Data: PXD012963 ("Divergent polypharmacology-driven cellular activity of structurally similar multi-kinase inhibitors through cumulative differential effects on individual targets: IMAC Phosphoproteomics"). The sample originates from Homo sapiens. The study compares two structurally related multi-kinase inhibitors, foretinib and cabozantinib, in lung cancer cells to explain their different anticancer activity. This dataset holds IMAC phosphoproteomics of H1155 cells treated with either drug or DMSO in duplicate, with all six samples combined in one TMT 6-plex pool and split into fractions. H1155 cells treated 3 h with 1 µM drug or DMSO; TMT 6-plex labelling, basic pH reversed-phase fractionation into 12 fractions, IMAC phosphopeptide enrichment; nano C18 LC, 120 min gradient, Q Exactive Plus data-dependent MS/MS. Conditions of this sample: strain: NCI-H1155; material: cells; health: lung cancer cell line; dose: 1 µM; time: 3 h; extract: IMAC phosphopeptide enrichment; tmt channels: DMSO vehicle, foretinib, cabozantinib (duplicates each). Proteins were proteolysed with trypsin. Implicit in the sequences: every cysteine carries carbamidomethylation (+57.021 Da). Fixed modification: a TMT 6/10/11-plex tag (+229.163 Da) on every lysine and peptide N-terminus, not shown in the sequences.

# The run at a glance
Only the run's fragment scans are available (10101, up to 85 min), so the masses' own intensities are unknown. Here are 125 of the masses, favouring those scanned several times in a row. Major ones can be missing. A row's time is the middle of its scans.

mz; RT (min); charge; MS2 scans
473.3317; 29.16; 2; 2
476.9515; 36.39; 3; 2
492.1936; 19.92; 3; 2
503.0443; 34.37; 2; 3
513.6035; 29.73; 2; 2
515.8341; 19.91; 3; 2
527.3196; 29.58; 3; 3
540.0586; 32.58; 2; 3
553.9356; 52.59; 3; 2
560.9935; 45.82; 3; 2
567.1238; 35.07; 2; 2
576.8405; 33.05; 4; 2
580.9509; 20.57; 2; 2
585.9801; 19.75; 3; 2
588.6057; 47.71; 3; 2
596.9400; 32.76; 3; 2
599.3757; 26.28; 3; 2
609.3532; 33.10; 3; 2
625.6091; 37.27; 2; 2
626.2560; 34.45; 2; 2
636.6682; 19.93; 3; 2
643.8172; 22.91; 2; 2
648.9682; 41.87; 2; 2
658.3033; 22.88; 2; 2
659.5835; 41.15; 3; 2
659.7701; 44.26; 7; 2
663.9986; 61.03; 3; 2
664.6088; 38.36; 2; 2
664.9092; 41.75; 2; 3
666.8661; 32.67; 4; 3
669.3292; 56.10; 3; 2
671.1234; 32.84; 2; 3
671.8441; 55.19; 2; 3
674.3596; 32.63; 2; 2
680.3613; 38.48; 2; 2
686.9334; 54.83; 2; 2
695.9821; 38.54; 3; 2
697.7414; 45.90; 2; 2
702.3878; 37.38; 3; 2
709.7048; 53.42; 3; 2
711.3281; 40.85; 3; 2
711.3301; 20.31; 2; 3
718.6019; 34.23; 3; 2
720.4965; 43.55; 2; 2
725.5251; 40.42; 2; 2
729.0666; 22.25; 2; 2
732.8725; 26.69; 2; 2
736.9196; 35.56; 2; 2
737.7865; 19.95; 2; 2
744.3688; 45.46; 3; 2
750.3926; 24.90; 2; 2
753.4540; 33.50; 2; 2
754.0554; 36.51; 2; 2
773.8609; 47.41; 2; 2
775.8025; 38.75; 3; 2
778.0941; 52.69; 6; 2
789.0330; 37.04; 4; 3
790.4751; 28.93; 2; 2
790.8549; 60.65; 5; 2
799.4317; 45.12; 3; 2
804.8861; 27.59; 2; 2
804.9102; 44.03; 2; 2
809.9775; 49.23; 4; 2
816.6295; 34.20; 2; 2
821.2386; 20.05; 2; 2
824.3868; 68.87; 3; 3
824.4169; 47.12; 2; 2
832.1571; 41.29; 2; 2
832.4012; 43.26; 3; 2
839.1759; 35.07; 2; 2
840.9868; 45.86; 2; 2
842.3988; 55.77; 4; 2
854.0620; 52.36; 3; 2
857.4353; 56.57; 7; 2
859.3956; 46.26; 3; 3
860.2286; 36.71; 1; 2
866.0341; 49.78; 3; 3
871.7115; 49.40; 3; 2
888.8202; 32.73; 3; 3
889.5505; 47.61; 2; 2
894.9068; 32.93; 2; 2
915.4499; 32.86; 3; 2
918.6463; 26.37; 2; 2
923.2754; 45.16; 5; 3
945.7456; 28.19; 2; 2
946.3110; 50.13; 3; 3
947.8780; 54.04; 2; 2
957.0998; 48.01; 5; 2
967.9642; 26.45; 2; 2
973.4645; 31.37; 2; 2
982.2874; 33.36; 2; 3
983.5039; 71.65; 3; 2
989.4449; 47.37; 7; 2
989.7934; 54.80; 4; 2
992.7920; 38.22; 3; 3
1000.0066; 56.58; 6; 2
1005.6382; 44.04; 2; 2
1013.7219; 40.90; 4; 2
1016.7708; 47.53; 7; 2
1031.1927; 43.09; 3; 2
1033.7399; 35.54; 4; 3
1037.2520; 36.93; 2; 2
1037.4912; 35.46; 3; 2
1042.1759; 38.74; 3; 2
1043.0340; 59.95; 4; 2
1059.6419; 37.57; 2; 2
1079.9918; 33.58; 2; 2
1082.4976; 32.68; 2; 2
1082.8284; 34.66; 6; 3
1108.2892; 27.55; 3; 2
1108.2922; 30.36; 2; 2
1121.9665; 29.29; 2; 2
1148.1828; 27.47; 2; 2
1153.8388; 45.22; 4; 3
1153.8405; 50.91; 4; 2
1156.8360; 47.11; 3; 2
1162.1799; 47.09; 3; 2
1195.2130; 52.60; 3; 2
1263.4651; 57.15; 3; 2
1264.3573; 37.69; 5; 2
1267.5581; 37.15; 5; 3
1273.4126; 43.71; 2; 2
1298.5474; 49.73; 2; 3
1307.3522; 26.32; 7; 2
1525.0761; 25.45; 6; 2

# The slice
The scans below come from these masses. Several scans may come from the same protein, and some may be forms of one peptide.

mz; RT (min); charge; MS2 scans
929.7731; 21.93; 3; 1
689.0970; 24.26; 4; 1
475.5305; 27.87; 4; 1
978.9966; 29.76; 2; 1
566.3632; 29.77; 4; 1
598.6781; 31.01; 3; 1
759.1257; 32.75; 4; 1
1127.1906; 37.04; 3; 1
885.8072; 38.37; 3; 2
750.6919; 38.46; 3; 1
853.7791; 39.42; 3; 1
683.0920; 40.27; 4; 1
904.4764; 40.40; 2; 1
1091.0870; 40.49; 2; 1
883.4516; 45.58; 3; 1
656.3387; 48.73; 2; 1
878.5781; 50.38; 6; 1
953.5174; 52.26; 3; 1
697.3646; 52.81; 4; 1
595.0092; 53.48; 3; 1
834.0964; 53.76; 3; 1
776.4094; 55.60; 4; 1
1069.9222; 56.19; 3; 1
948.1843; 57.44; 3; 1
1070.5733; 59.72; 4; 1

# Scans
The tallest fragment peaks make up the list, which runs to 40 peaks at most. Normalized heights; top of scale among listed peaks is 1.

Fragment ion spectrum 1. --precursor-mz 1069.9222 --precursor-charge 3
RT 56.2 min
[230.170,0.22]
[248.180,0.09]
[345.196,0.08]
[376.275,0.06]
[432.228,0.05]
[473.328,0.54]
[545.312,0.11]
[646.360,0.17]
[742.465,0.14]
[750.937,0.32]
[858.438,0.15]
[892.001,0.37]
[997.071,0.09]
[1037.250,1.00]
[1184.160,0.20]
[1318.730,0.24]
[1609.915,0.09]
Explained peaks:
mz,ion
230.170,cleaved tag
345.196,b1
376.275,y1
432.228,b2
473.328,y2
545.312,b3
646.360,b4
742.465,y5-H3PO4
750.937,b10^2+
858.438,b6
892.001,b13^2+
997.071,b15^2+
1609.915,y13-H3PO4
Proposed peptide: DSITPDIATKPGQPLFLDSIS[Phospho]PK
Confidence: 85%
Runners-up: DSITPDIATKPGQPLFLDS[Phospho]ISPK [15%]
Too few site-determining ions to place the modification firmly.

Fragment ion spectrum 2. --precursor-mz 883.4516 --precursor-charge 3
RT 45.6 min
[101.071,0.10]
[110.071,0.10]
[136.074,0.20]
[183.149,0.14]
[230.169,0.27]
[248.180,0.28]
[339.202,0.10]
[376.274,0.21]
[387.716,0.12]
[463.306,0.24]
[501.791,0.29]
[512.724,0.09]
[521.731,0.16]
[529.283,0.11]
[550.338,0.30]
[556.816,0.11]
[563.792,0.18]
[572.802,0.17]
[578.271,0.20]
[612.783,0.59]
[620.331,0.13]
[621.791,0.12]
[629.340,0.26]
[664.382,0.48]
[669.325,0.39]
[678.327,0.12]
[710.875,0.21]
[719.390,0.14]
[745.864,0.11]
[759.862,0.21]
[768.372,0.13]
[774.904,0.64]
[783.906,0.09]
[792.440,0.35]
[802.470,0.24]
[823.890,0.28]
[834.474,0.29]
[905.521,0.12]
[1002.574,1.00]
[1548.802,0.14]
Explained peaks:
mz,ion
101.071,immonium Q
136.074,immonium Y
230.169,cleaved tag
339.202,int(QPL)
376.274,y1
387.716,y5-H2O^2+
463.306,y2
501.791,y7^2+
512.724,b6-H2O^2+
521.731,b6^2+
529.283,b7-H3PO4^2+
550.338,y3
556.816,y8-H2O^2+
572.802,b8-H3PO4^2+
578.271,b7^2+
612.783,b8-H2O^2+
621.791,b8^2+
629.340,b9-H3PO4^2+
664.382,y4
669.325,b9-H2O^2+
678.327,b9^2+
710.875,b10-H3PO4^2+
759.862,b10^2+
774.904,b11-H3PO4^2+
792.440,y5
823.890,b11^2+
905.521,y6
1002.574,y7
1548.802,b11-H3PO4
Proposed peptide: RLSCS[Phospho]ELSLYQPLQNSSK
Confidence: 65%
Runners-up: RLS[Phospho]CSELSLYQPLQNSSK [30%]
Too few site-determining ions to place the modification firmly.

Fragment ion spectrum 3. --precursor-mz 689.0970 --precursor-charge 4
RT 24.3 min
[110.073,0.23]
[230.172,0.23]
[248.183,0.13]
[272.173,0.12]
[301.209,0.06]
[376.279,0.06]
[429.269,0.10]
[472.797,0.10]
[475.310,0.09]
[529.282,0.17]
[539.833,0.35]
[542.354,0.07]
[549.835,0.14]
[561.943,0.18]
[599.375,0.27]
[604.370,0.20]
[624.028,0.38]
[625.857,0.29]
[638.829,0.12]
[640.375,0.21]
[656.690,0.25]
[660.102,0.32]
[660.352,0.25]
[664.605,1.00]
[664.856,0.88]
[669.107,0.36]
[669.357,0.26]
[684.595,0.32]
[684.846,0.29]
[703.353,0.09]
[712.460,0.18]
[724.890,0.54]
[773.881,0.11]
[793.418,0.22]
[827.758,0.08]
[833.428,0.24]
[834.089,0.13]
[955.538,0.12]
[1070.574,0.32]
Explained peaks:
mz,ion
110.073,immonium H
230.172,cleaved tag
301.209,b1
376.279,y1
429.269,b2
475.310,y4^2+
539.833,y5^2+
542.354,b3
561.943,y10^3+
599.375,b4
625.857,y7^2+
638.829,b10-H3PO4^2+
664.605,precursor-H3PO4^4+
664.856,precursor-H3PO4^4+ isotope
684.595,precursor-H2O^4+
684.846,precursor-NH3^4+
703.353,b11-H3PO4^2+
712.460,b5
724.890,y9-H3PO4^2+
773.881,y9^2+
793.418,y10-H3PO4^2+
1070.574,b8
Proposed peptide: AQLGINEDHS[Phospho]EGDEKSEK
Confidence: 99%

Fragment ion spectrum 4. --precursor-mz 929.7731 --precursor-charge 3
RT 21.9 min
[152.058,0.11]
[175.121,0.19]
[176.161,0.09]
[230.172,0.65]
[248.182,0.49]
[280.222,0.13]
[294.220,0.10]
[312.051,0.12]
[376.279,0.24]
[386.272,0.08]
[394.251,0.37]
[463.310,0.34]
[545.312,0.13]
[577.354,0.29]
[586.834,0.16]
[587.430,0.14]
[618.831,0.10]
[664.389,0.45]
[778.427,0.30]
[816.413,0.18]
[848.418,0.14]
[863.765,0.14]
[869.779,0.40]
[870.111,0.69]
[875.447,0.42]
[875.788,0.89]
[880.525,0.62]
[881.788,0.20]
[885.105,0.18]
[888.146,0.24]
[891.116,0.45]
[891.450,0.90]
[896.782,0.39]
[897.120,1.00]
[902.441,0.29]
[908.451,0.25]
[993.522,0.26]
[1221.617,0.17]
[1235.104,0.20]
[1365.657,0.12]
Explained peaks:
mz,ion
230.172,cleaved tag
294.220,b1^2+
376.279,y1
394.251,b3-H3PO4^2+
463.310,y2
545.312,b7-H3PO4^2+
577.354,y3
587.430,b1
618.831,b8-H3PO4^2+
664.389,y4
778.427,y5
848.418,b14-H3PO4^2+
875.447,y6-NH3
896.782,precursor-H3PO4^3+
897.120,precursor-H3PO4^3+ isotope
993.522,y7
1221.617,y10
1365.657,y12
Proposed peptide: KMS[Phospho]GGSTM[Oxidation]SSGGGNTNNSNSK picked at isotope +1
Confidence: 98%

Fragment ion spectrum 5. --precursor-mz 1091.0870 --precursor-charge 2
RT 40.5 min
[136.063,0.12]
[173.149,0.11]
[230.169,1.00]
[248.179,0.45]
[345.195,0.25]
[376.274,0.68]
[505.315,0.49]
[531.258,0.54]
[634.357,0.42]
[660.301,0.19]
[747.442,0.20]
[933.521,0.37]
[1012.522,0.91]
Explained peaks:
mz,ion
230.169,cleaved tag
345.195,b1
376.274,y1
505.315,y2
531.258,b3
634.357,y3
660.301,b4
747.442,y4
933.521,y5
Proposed peptide: DADETKEWIEEK picked at isotope +1
Confidence: 99%

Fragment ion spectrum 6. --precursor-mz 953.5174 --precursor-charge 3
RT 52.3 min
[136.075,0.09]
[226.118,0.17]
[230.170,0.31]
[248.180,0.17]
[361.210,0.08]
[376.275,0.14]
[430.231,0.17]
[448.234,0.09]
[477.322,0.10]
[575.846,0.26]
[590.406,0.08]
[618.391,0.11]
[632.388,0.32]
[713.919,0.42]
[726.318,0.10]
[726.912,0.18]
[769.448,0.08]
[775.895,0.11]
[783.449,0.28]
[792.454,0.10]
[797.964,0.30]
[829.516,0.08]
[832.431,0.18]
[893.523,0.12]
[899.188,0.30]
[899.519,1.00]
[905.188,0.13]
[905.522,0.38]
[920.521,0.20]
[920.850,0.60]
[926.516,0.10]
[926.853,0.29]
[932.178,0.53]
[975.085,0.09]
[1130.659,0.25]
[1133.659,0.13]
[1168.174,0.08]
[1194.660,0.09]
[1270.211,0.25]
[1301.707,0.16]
Explained peaks:
mz,ion
136.075,immonium Y
230.170,cleaved tag
361.210,b1
376.275,y1
430.231,b2-H3PO4
477.322,y2
590.406,y3
726.912,b9-H3PO4^2+
775.895,b9^2+
783.449,b10-H3PO4^2+
832.431,b10^2+
920.521,precursor-H3PO4^3+
920.850,precursor-H3PO4^3+ isotope
1130.659,y9-CH4SO
1194.660,y9
Proposed peptide: MS[Phospho]GFIYQGKLPTTGM[Oxidation]TITK picked at isotope +1
Confidence: 75%
Runners-up: MSGFIY[Phospho]QGKLPTTGM[Oxidation]TITK picked at isotope +1 [10%]
Too few site-determining ions to place the modification firmly.

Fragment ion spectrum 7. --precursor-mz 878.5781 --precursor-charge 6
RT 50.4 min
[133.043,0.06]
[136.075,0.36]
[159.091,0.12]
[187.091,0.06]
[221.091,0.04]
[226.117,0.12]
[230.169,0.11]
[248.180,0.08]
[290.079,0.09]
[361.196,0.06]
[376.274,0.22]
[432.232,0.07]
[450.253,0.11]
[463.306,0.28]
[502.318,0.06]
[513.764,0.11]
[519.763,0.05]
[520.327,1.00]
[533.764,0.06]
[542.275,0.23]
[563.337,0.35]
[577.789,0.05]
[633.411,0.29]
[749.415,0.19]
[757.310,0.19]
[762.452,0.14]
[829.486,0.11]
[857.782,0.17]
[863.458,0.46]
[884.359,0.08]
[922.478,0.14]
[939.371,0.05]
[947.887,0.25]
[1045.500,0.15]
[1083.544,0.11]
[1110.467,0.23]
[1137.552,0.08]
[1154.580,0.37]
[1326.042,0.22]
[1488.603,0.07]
Explained peaks:
mz,ion
133.043,immonium C(cam)
136.075,immonium Y
159.091,immonium W
221.091,int(YG)
226.117,int(PQ)
230.169,cleaved tag
290.079,int(CE)
376.274,y1
450.253,b2
463.306,y2
502.318,y3-H2O
520.327,y3
563.337,b3
633.411,y4
749.415,b4
757.310,int(PQTWED)
762.452,y5
863.458,b5
922.478,y6
1083.544,b7
1137.552,b8-NH3
1154.580,b8
Proposed peptide: GYIWNYGAIPQTWEDPGHNDKHTGCCGDNDPIDVCEIGSK picked at isotope +3
Confidence: 30%
Runners-up: GYIWNYGAIPQTWEDPGHNDKHTGCCGDN[Deamidated]DPIDVCEIGSK picked at isotope +2 [25%]; GYIWNYGAIPQTWEDPGHN[Deamidated]DKHTGCCGDNDPIDVCEIGSK picked at isotope +2 [25%]; GYIWNYGAIPQ[Deamidated]TWEDPGHNDKHTGCCGDNDPIDVCEIGSK picked at isotope +2 [5%]
The extra dalton could be deamidation or an isotope peak.

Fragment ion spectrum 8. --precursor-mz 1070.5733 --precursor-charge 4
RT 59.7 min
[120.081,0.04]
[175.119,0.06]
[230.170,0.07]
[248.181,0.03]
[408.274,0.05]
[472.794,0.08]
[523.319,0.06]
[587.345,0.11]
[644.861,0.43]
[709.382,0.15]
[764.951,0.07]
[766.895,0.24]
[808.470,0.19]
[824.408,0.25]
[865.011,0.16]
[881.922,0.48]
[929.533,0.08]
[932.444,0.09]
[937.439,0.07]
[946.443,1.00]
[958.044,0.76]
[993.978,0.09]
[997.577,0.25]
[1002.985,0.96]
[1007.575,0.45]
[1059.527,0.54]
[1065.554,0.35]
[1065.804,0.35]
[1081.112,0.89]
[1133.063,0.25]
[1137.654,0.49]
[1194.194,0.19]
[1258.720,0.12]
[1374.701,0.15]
Explained peaks:
mz,ion
120.081,immonium F
175.119,y1
230.170,cleaved tag
408.274,b3^2+
472.794,b4^2+
523.319,b5^2+
587.345,b6^2+
644.861,b7^2+
709.382,b8^2+
764.951,y12^2+
766.895,b9^2+
808.470,y13^2+
824.408,b10^2+
865.011,y14^2+
881.922,b11^2+
929.533,y15^2+
937.439,b12-H2O^2+
946.443,b12^2+
958.044,y16^2+
993.978,b13-H2O^2+
997.577,y9
1002.985,b13^2+
1007.575,y17^2+
1059.527,b14^2+
1081.112,y18^2+
1133.063,b15^2+
1137.654,y19^2+
1194.194,y20^2+
1258.720,y21^2+
Proposed peptide: KVEETQDEDDDELIFVGEISSSKPAISNILNR picked at isotope +1
Confidence: 99%

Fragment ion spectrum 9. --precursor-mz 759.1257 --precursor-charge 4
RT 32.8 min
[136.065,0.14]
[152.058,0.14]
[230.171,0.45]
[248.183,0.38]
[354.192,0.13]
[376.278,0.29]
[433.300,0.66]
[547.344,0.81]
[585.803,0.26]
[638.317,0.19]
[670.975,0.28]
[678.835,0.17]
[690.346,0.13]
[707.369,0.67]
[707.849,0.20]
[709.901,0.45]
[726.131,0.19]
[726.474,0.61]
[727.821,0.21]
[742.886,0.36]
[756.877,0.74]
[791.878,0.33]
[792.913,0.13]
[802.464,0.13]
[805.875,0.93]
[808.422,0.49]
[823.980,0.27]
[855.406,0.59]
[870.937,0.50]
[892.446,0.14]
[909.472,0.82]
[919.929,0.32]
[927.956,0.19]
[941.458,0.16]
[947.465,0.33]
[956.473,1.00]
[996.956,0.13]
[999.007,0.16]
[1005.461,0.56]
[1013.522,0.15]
Explained peaks:
mz,ion
230.171,cleaved tag
354.192,y4^2+
376.278,y1
433.300,y2
547.344,y3
585.803,b9-H3PO4^2+
678.835,b11-H3PO4^2+
690.346,y4-NH3
707.369,y4
727.821,b11^2+
756.877,b13-H3PO4^2+
802.464,b5
805.875,b13^2+
808.422,y5
855.406,b14^2+
870.937,b15-H3PO4^2+
892.446,y6-NH3
909.472,y6
919.929,b15^2+
927.956,b16-H3PO4^2+
956.473,b17-H3PO4^2+
996.956,b17-NH3^2+
1005.461,b17^2+
Proposed peptide: LSSERPSS[Phospho]DGEGVVENGITTCNGK picked at isotope +2
Confidence: 45%
Runners-up: LSSERPS[Phospho]SDGEGVVENGITTCNGK picked at isotope +2 [45%]; LS[Phospho]SERPSSDGEGVVENGITTCNGK picked at isotope +2 [5%]
Too few site-determining ions to place the modification firmly.

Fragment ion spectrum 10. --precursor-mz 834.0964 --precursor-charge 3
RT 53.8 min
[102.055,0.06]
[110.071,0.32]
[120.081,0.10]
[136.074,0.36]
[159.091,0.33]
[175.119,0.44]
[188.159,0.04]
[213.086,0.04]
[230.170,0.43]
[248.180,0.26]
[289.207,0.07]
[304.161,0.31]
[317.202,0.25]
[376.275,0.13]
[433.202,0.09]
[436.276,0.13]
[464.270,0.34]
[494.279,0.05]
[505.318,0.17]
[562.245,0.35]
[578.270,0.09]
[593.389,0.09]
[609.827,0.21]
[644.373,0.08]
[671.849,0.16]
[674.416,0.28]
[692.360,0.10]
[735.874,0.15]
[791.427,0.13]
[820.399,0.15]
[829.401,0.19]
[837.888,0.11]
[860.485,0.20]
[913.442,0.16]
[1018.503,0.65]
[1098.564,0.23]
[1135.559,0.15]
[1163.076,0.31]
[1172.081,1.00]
Explained peaks:
mz,ion
102.055,immonium E
120.081,immonium F
136.074,immonium Y
159.091,immonium W
175.119,y1
230.170,cleaved tag
289.207,a1
304.161,y2
317.202,b1
433.202,y3
436.276,a2
464.270,b2
562.245,y4
609.827,y8^2+
820.399,y11^2+
860.485,b5
913.442,y12^2+
1018.503,y14^2+
1098.564,b14^2+
1163.076,b15^2+
Proposed peptide: SFPLWYEEALKDEEER picked at isotope +1
Confidence: 99%

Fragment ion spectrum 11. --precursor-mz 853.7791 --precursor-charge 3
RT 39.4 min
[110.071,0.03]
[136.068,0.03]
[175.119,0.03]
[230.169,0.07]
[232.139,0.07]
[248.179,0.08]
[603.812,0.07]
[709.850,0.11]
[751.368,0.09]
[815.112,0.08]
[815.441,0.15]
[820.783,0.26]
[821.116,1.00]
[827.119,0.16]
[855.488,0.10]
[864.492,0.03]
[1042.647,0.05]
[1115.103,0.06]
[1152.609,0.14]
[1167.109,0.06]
Explained peaks:
mz,ion
175.119,y1
230.169,cleaved tag
232.139,y2
603.812,y10^2+
709.850,y12^2+
751.368,y6
820.783,precursor-H3PO4^3+
821.116,precursor-H3PO4^3+ isotope
855.488,b11-H3PO4^2+
1042.647,b5-H3PO4
1115.103,b15-H3PO4^2+
Proposed peptide: CLIKS[Phospho]PDRLADINYEGR picked at isotope +1
Confidence: 90%

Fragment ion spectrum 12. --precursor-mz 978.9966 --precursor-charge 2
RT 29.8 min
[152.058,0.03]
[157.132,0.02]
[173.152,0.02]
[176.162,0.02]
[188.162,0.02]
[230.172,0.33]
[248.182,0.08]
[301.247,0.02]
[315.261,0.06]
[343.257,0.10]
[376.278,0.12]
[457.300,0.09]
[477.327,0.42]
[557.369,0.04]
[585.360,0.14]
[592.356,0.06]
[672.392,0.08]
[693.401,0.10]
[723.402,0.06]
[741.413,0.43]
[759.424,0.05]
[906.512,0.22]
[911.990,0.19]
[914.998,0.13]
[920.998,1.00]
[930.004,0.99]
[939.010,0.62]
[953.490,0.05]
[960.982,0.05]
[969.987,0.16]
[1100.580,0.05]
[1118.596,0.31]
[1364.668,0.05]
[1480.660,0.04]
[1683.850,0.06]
Explained peaks:
mz,ion
230.172,cleaved tag
315.261,a1
343.257,b1
376.278,y1
457.300,b2
477.327,y2
557.369,a3
585.360,b3
592.356,y3
672.392,b4
693.401,y4
741.413,b5-H3PO4
906.512,y6
930.004,precursor-H3PO4^2+
953.490,b7-H3PO4
969.987,precursor-H2O^2+
1100.580,y8-H2O
1118.596,y8
1480.660,b11
Proposed peptide: LNQSS[Phospho]PDNVTDTK
Confidence: 99%

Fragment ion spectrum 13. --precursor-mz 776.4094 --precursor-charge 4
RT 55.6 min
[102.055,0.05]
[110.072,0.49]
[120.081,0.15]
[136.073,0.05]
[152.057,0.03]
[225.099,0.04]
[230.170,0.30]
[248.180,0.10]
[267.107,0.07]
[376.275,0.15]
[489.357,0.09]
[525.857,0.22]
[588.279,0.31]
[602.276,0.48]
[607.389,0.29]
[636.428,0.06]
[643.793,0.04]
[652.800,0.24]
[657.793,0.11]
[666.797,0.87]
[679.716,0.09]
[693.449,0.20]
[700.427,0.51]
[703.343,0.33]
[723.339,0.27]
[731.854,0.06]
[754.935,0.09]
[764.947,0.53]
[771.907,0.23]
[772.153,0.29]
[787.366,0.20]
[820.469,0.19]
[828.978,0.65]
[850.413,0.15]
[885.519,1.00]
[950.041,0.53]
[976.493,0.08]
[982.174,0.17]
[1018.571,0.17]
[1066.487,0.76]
Explained peaks:
mz,ion
102.055,immonium E
110.072,immonium H
120.081,immonium F
230.170,cleaved tag
267.107,int(HE)
376.275,y1
489.357,y2
525.857,y5^2+
602.276,b8^2+
607.389,y6^2+
636.428,y3
657.793,b9-H2O^2+
666.797,b9^2+
693.449,y4
700.427,y7^2+
703.343,b4
723.339,b10^2+
764.947,y8^2+
771.907,precursor-NH3^4+
772.153,precursor-NH3^4+ isotope
787.366,b11^2+
820.469,y9-NH3^2+
828.978,y9^2+
850.413,b5
885.519,y10^2+
950.041,y11^2+
1018.571,y12^2+
1066.487,b7
Proposed peptide: ENTEFTDHELQEWYKGFLK picked at isotope +1
Confidence: 99%

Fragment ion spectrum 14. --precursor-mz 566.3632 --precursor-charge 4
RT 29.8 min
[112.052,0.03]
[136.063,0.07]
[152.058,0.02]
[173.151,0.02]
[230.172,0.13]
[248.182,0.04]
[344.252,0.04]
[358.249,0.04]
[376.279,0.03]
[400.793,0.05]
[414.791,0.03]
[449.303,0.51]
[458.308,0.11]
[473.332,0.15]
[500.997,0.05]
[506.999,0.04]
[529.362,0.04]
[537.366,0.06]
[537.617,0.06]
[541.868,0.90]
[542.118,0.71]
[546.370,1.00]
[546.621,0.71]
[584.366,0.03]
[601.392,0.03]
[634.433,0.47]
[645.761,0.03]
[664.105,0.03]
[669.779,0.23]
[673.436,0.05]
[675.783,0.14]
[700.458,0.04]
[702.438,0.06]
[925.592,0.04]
Explained peaks:
mz,ion
230.172,cleaved tag
358.249,b3^2+
376.279,y1
414.791,b4^2+
449.303,b5-H3PO4^2+
473.332,y2
529.362,y5^2+
541.868,precursor-H3PO4^4+
542.118,precursor-H3PO4^4+ isotope
584.366,y3-NH3
601.392,y3
634.433,y7^2+
700.458,y4
Proposed peptide: AGKLS[Phospho]PLKVQPK
Confidence: 99%

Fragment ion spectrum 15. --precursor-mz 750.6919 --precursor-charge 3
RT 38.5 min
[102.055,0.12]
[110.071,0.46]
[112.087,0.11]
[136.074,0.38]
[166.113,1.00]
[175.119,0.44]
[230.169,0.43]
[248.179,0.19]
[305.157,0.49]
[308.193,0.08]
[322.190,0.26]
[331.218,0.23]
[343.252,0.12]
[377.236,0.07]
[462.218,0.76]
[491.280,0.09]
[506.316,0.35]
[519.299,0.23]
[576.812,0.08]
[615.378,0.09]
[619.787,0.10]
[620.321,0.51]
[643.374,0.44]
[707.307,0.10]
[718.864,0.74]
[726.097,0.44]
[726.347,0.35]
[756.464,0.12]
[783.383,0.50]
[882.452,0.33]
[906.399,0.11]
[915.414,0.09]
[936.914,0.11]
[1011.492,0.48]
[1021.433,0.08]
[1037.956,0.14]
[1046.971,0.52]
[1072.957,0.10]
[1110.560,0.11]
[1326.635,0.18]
Explained peaks:
mz,ion
102.055,immonium E
112.087,immonium R-NH3
136.074,immonium Y
166.113,y2^2+
175.119,y1
230.169,cleaved tag
305.157,y4^2+
331.218,y2
377.236,b1
462.218,y7^2+
491.280,b2
619.787,y10^2+
620.321,b3
707.307,y5-NH3
783.383,b4
882.452,b5
906.399,y7-NH3
936.914,y15^2+
1011.492,b6
1021.433,y8-NH3
1110.560,b7
1326.635,b9
Proposed peptide: FNEYVEVTDAQDYDRR picked at isotope +1
Confidence: 99%

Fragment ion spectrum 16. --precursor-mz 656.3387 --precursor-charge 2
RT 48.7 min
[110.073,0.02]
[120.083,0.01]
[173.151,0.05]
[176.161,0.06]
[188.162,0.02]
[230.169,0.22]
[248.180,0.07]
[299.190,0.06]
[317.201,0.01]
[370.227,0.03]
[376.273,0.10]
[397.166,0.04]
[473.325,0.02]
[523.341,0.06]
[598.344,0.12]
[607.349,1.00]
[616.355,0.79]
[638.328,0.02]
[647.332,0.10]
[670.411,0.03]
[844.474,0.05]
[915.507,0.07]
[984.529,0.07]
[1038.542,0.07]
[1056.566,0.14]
Explained peaks:
mz,ion
230.169,cleaved tag
370.227,b2-H3PO4
376.273,y1
397.166,b1
523.341,y2
607.349,precursor-H3PO4^2+
647.332,precursor-H2O^2+
670.411,y3
844.474,y5
915.507,y6
Proposed peptide: S[Phospho]ASSFFK
Confidence: 99%

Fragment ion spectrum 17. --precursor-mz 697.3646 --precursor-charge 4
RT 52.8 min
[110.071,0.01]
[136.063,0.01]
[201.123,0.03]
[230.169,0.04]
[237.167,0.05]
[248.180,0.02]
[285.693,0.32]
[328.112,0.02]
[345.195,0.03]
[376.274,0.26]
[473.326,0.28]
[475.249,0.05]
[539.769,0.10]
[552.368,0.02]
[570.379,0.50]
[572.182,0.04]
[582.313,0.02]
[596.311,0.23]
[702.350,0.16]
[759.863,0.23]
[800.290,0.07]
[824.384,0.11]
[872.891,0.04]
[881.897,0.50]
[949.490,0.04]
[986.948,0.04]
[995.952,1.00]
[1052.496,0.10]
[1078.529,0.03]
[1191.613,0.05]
Explained peaks:
mz,ion
230.169,cleaved tag
237.167,y2^2+
285.693,y3^2+
328.112,int(PDD)
345.195,b1
376.274,y1
473.326,y2
475.249,b6^2+
539.769,b7^2+
552.368,y3-H2O
570.379,y3
572.182,int(PDDED)
596.311,b8^2+
702.350,b10^2+
759.863,b11^2+
824.384,b12^2+
872.891,b13-H2O^2+
881.897,b13^2+
949.490,b6
986.948,b15-H2O^2+
995.952,b15^2+
1052.496,b16^2+
1078.529,b7
1191.613,b8
Proposed peptide: DGYRLDEIPDDEDLDLIPPK
Confidence: 99%

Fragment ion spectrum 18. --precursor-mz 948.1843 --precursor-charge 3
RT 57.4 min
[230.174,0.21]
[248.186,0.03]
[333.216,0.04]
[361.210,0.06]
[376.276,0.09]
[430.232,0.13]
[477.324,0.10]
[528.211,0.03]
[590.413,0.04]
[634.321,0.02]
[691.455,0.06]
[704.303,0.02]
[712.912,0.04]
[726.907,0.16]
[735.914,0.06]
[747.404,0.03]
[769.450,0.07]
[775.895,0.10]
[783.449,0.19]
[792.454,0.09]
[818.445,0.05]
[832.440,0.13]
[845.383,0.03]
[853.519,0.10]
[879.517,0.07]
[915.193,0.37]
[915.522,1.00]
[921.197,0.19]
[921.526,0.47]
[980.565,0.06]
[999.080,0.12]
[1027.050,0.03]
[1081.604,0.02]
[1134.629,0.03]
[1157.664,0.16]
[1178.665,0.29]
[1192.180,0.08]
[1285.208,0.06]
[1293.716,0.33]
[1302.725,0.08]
Explained peaks:
mz,ion
333.216,a1
361.210,b1
376.276,y1
430.232,b2-H3PO4
477.324,y2
528.211,b2
590.413,y3
634.321,b4-H3PO4
691.455,y4
726.907,b9-H3PO4^2+
747.404,b5-H3PO4
775.895,b9^2+
783.449,b10-H3PO4^2+
832.440,b10^2+
845.383,b5
853.519,y12^2+
879.517,y6
915.193,precursor-H3PO4^3+
915.522,precursor-H3PO4^3+ isotope
980.565,y7
999.080,y14^2+
1027.050,b15-H3PO4^2+
1081.604,y8
1157.664,y17^2+
1178.665,y9
1192.180,y18-H3PO4^2+
Proposed peptide: MS[Phospho]GFIYQGKLPTTGMTITK picked at isotope +1
Confidence: 99%

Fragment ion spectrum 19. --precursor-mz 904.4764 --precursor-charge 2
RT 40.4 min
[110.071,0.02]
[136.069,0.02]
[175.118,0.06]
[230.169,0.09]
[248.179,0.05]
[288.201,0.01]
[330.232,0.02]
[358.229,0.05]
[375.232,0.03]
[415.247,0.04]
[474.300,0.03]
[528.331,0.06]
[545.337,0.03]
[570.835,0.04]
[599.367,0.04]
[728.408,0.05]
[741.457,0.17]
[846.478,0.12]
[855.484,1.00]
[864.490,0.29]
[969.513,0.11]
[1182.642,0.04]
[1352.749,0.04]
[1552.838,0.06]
Explained peaks:
mz,ion
175.118,y1
230.169,cleaved tag
288.201,y2
330.232,a1
358.229,b1
375.232,y3
415.247,b2
474.300,y4
528.331,b3
545.337,y5
599.367,b4
728.408,b5
741.457,y7
855.484,precursor-H3PO4^2+
969.513,b8-H3PO4
1182.642,y12-H3PO4
1352.749,y14-H3PO4
Proposed peptide: QGLAETAS[Phospho]PVAVSLR
Confidence: 90%
Runners-up: QGLAET[Phospho]ASPVAVSLR [10%]
Too few site-determining ions to place the modification firmly.

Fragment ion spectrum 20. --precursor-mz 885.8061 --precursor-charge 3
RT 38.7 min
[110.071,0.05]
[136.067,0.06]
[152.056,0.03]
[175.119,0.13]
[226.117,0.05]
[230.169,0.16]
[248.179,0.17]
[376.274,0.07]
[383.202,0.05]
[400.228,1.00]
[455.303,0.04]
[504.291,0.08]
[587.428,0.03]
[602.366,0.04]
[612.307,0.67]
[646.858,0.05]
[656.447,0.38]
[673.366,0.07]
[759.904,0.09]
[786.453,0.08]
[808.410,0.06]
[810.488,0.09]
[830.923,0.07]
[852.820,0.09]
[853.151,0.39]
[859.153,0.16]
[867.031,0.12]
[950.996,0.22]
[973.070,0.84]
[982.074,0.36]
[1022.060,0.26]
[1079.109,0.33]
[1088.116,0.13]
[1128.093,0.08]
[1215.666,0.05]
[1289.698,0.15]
Explained peaks:
mz,ion
175.119,y1
226.117,int(PQ)
230.169,cleaved tag
383.202,y3-NH3
400.228,y3
455.303,b4-H3PO4^2+
504.291,b4^2+
587.428,b1
612.307,y5
656.447,b2-H3PO4
810.488,b11-H3PO4^2+
852.820,precursor-H3PO4^3+
853.151,precursor-H3PO4^3+ isotope
867.031,b12-H3PO4^2+
950.996,y17^2+
973.070,b14-H3PO4^2+
1022.060,b14^2+
1079.109,b16-H3PO4^2+
1128.093,b16^2+
1215.666,b7-NH3
Proposed peptide: KS[Phospho]PRPAGPQLFLPDPDPQR picked at isotope +1
Confidence: 90%

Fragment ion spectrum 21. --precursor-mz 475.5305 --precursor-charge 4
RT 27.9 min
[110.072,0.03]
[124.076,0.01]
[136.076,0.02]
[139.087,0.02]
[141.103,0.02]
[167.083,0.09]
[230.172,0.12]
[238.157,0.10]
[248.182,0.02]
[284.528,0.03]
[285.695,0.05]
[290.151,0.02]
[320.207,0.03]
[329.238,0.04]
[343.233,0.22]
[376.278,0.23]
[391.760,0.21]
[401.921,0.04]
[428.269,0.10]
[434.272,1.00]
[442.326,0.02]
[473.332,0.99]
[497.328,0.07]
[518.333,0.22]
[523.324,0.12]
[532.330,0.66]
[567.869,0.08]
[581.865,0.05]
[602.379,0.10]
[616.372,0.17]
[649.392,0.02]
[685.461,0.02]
Explained peaks:
mz,ion
230.172,cleaved tag
285.695,y3^2+
320.207,y4-H3PO4^2+
329.238,b1
343.233,b4^2+
376.278,y1
391.760,b5^2+
442.326,b2
473.332,y2
523.324,b8-H2O^2+
532.330,b8^2+
581.865,b9^2+
616.372,b10-H3PO4^2+
685.461,b4
Proposed peptide: VISRPPPSVS[Phospho]PPK
Confidence: 98%

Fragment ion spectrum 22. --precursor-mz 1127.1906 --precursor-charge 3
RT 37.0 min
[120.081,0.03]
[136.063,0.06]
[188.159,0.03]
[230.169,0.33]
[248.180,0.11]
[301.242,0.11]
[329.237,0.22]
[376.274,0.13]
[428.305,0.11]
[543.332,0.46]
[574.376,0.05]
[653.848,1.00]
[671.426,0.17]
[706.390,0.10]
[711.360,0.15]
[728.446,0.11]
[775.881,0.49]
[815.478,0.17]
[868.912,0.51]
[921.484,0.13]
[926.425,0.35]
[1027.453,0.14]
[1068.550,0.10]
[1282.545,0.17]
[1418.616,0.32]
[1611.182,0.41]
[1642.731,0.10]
Explained peaks:
mz,ion
120.081,immonium F
230.169,cleaved tag
301.242,a1
329.237,b1
376.274,y1
428.305,b2
543.332,b3
574.376,y3
653.848,y10^2+
671.426,y4
706.390,b4
711.360,y11^2+
728.446,y5
775.881,y12^2+
815.478,y6
868.912,y14^2+
921.484,b6
926.425,y15^2+
1027.453,y17^2+
1068.550,b7
1282.545,b20^2+
1418.616,y23^2+
1642.731,b12
Proposed peptide: VVDYSQFQESDDADEDYGRDSGPPTK picked at isotope +1
Confidence: 99%

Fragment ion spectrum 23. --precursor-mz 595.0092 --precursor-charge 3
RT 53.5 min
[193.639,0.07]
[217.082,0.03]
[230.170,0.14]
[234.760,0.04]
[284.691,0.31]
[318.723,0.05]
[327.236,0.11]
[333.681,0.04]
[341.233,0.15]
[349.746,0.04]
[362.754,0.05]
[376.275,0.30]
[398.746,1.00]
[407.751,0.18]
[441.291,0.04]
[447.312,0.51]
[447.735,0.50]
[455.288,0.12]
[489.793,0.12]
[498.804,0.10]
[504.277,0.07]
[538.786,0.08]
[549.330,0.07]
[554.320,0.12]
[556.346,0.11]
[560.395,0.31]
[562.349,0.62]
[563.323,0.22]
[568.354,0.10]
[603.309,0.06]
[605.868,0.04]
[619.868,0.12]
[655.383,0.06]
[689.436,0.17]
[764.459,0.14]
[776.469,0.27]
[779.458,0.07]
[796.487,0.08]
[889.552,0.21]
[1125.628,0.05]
Explained peaks:
mz,ion
193.639,b1^2+
217.082,int(SE)
230.170,cleaved tag
284.691,b3-H3PO4^2+
333.681,b3^2+
341.233,b4-H3PO4^2+
376.275,y1
398.746,b5-H3PO4^2+
447.312,y2
447.735,b5^2+
455.288,b6-H3PO4^2+
498.804,b7-H3PO4^2+
504.277,b6^2+
538.786,b7-H2O^2+
560.395,y3
562.349,precursor-H3PO4^3+
563.323,b8-H3PO4^2+
603.309,b8-H2O^2+
619.868,b9-H3PO4^2+
655.383,b10-H3PO4^2+
689.436,y4
776.469,y5
796.487,b5-H3PO4
889.552,y6
Proposed peptide: RLS[Phospho]LDLSELAK
Confidence: 99%

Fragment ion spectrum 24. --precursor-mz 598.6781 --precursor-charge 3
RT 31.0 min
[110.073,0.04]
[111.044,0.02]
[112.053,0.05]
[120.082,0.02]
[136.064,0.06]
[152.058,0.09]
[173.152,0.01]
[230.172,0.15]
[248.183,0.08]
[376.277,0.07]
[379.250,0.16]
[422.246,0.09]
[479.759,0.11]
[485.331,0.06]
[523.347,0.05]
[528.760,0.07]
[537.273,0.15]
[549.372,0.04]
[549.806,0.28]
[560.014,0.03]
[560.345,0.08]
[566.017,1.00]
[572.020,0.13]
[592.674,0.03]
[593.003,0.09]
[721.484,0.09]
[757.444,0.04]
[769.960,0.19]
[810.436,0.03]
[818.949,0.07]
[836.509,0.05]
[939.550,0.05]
Explained peaks:
mz,ion
120.082,immonium F
230.172,cleaved tag
376.277,y1
422.246,b4^2+
479.759,b5^2+
523.347,y2
528.760,b6-NH3^2+
537.273,b6^2+
592.674,precursor-H2O^3+
593.003,precursor-NH3^3+
721.484,y4
836.509,y5
Proposed peptide: RRWDDDVVFK
Confidence: 99%

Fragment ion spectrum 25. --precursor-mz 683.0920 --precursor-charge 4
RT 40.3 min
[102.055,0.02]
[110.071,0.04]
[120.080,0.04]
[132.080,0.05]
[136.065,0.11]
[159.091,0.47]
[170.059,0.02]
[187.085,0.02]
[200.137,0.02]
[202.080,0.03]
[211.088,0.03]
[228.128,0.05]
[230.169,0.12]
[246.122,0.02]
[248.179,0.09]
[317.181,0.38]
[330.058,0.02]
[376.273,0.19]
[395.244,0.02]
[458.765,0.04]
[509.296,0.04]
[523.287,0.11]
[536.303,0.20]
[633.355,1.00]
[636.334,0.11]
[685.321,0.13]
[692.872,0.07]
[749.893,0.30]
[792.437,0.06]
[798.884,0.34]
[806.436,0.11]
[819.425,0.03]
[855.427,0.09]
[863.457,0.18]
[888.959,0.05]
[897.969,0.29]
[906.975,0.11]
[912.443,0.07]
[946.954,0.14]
Explained peaks:
mz,ion
102.055,immonium E
110.071,immonium H
159.091,immonium W
202.080,int(NS)
230.169,cleaved tag
317.181,y3^2+
376.273,y1
458.765,b6-H3PO4^2+
523.287,b7-H3PO4^2+
536.303,y2
633.355,y3
636.334,b9-H3PO4^2+
685.321,b9^2+
692.872,b10-H3PO4^2+
749.893,b11-H3PO4^2+
798.884,b11^2+
806.436,b12-H3PO4^2+
819.425,y4
855.427,b12^2+
863.457,b13-H3PO4^2+
906.975,b14-H3PO4^2+
912.443,b13^2+
946.954,b14-H2O^2+
Proposed peptide: LNHRPS[Phospho]EPELNLNSWPCK
Confidence: 99%

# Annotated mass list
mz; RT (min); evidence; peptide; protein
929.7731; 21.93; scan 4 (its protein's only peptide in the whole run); KMS[Phospho]GGSTM[Oxidation]SSGGGNTNNSNSK picked at isotope +1; LDB1 (rests on one peptide)
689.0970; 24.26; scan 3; AQLGINEDHS[Phospho]EGDEKSEK; SPECC1L
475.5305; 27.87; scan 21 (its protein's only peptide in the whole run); VISRPPPSVS[Phospho]PPK; KDM2B (rests on one peptide)
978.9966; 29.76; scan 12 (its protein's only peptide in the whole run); LNQSS[Phospho]PDNVTDTK; CAMSAP2 (rests on one peptide)
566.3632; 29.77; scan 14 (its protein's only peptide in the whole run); AGKLS[Phospho]PLKVQPK; IREB2 (rests on one peptide)
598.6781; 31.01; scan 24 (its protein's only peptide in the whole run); RRWDDDVVFK; CWC15 (rests on one peptide)
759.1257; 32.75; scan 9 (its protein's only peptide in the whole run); LSSERPSS[Phospho]DGEGVVENGITTCNGK picked at isotope +2 (site uncertain); AFAP1 (rests on one peptide)
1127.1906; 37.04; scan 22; VVDYSQFQESDDADEDYGRDSGPPTK picked at isotope +1; NUCKS1
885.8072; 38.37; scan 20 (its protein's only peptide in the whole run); KS[Phospho]PRPAGPQLFLPDPDPQR picked at isotope +1; PAXX (rests on one peptide)
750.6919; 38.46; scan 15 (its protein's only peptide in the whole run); FNEYVEVTDAQDYDRR picked at isotope +1; PHACTR4 (rests on one peptide)
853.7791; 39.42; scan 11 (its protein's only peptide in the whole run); CLIKS[Phospho]PDRLADINYEGR picked at isotope +1; NUP98 (rests on one peptide)
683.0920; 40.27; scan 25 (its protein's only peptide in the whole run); LNHRPS[Phospho]EPELNLNSWPCK; PHACTR4 (rests on one peptide)
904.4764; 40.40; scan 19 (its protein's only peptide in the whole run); QGLAETAS[Phospho]PVAVSLR (site uncertain); PCM1 (rests on one peptide)
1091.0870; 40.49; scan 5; DADETKEWIEEK picked at isotope +1; SPTAN1
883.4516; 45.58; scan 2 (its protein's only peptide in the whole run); RLSCS[Phospho]ELSLYQPLQNSSK (site uncertain); PTPN13 (rests on one peptide)
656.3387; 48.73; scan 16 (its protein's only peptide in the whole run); S[Phospho]ASSFFK; FSAF1 (rests on one peptide)
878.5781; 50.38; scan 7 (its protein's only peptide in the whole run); GYIWNYGAIPQTWEDPGHNDKHTGCCGDNDPIDVCEIGSK picked at isotope +3 (uncertain); PPA1 (rests on one peptide)
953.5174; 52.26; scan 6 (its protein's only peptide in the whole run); MS[Phospho]GFIYQGKLPTTGM[Oxidation]TITK picked at isotope +1 (site uncertain); ARHGEF7 (rests on one peptide)
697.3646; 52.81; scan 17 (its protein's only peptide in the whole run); DGYRLDEIPDDEDLDLIPPK; FAM219A (rests on one peptide)
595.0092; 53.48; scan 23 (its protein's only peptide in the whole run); RLS[Phospho]LDLSELAK; GIT2 (rests on one peptide)
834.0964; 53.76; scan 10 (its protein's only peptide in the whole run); SFPLWYEEALKDEEER picked at isotope +1; MAGEA10 (rests on one peptide)
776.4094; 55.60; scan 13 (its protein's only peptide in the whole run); ENTEFTDHELQEWYKGFLK picked at isotope +1; HPCAL1 (rests on one peptide)
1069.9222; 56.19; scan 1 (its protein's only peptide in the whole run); DSITPDIATKPGQPLFLDSIS[Phospho]PK (site uncertain); ZNF800 (rests on one peptide)
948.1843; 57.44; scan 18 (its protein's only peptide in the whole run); MS[Phospho]GFIYQGKLPTTGMTITK picked at isotope +1; ARHGEF7 (rests on one peptide)
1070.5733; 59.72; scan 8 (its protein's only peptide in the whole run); KVEETQDEDDDELIFVGEISSSKPAISNILNR picked at isotope +1; ZNF280C (rests on one peptide)

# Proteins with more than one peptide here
- Scans 15 and 25: 2 peptides of Phosphatase and actin regulator 4 (PHACTR4, Q8IZ21). These scans cover residues 552-569 and 644-659 of its 702 residues.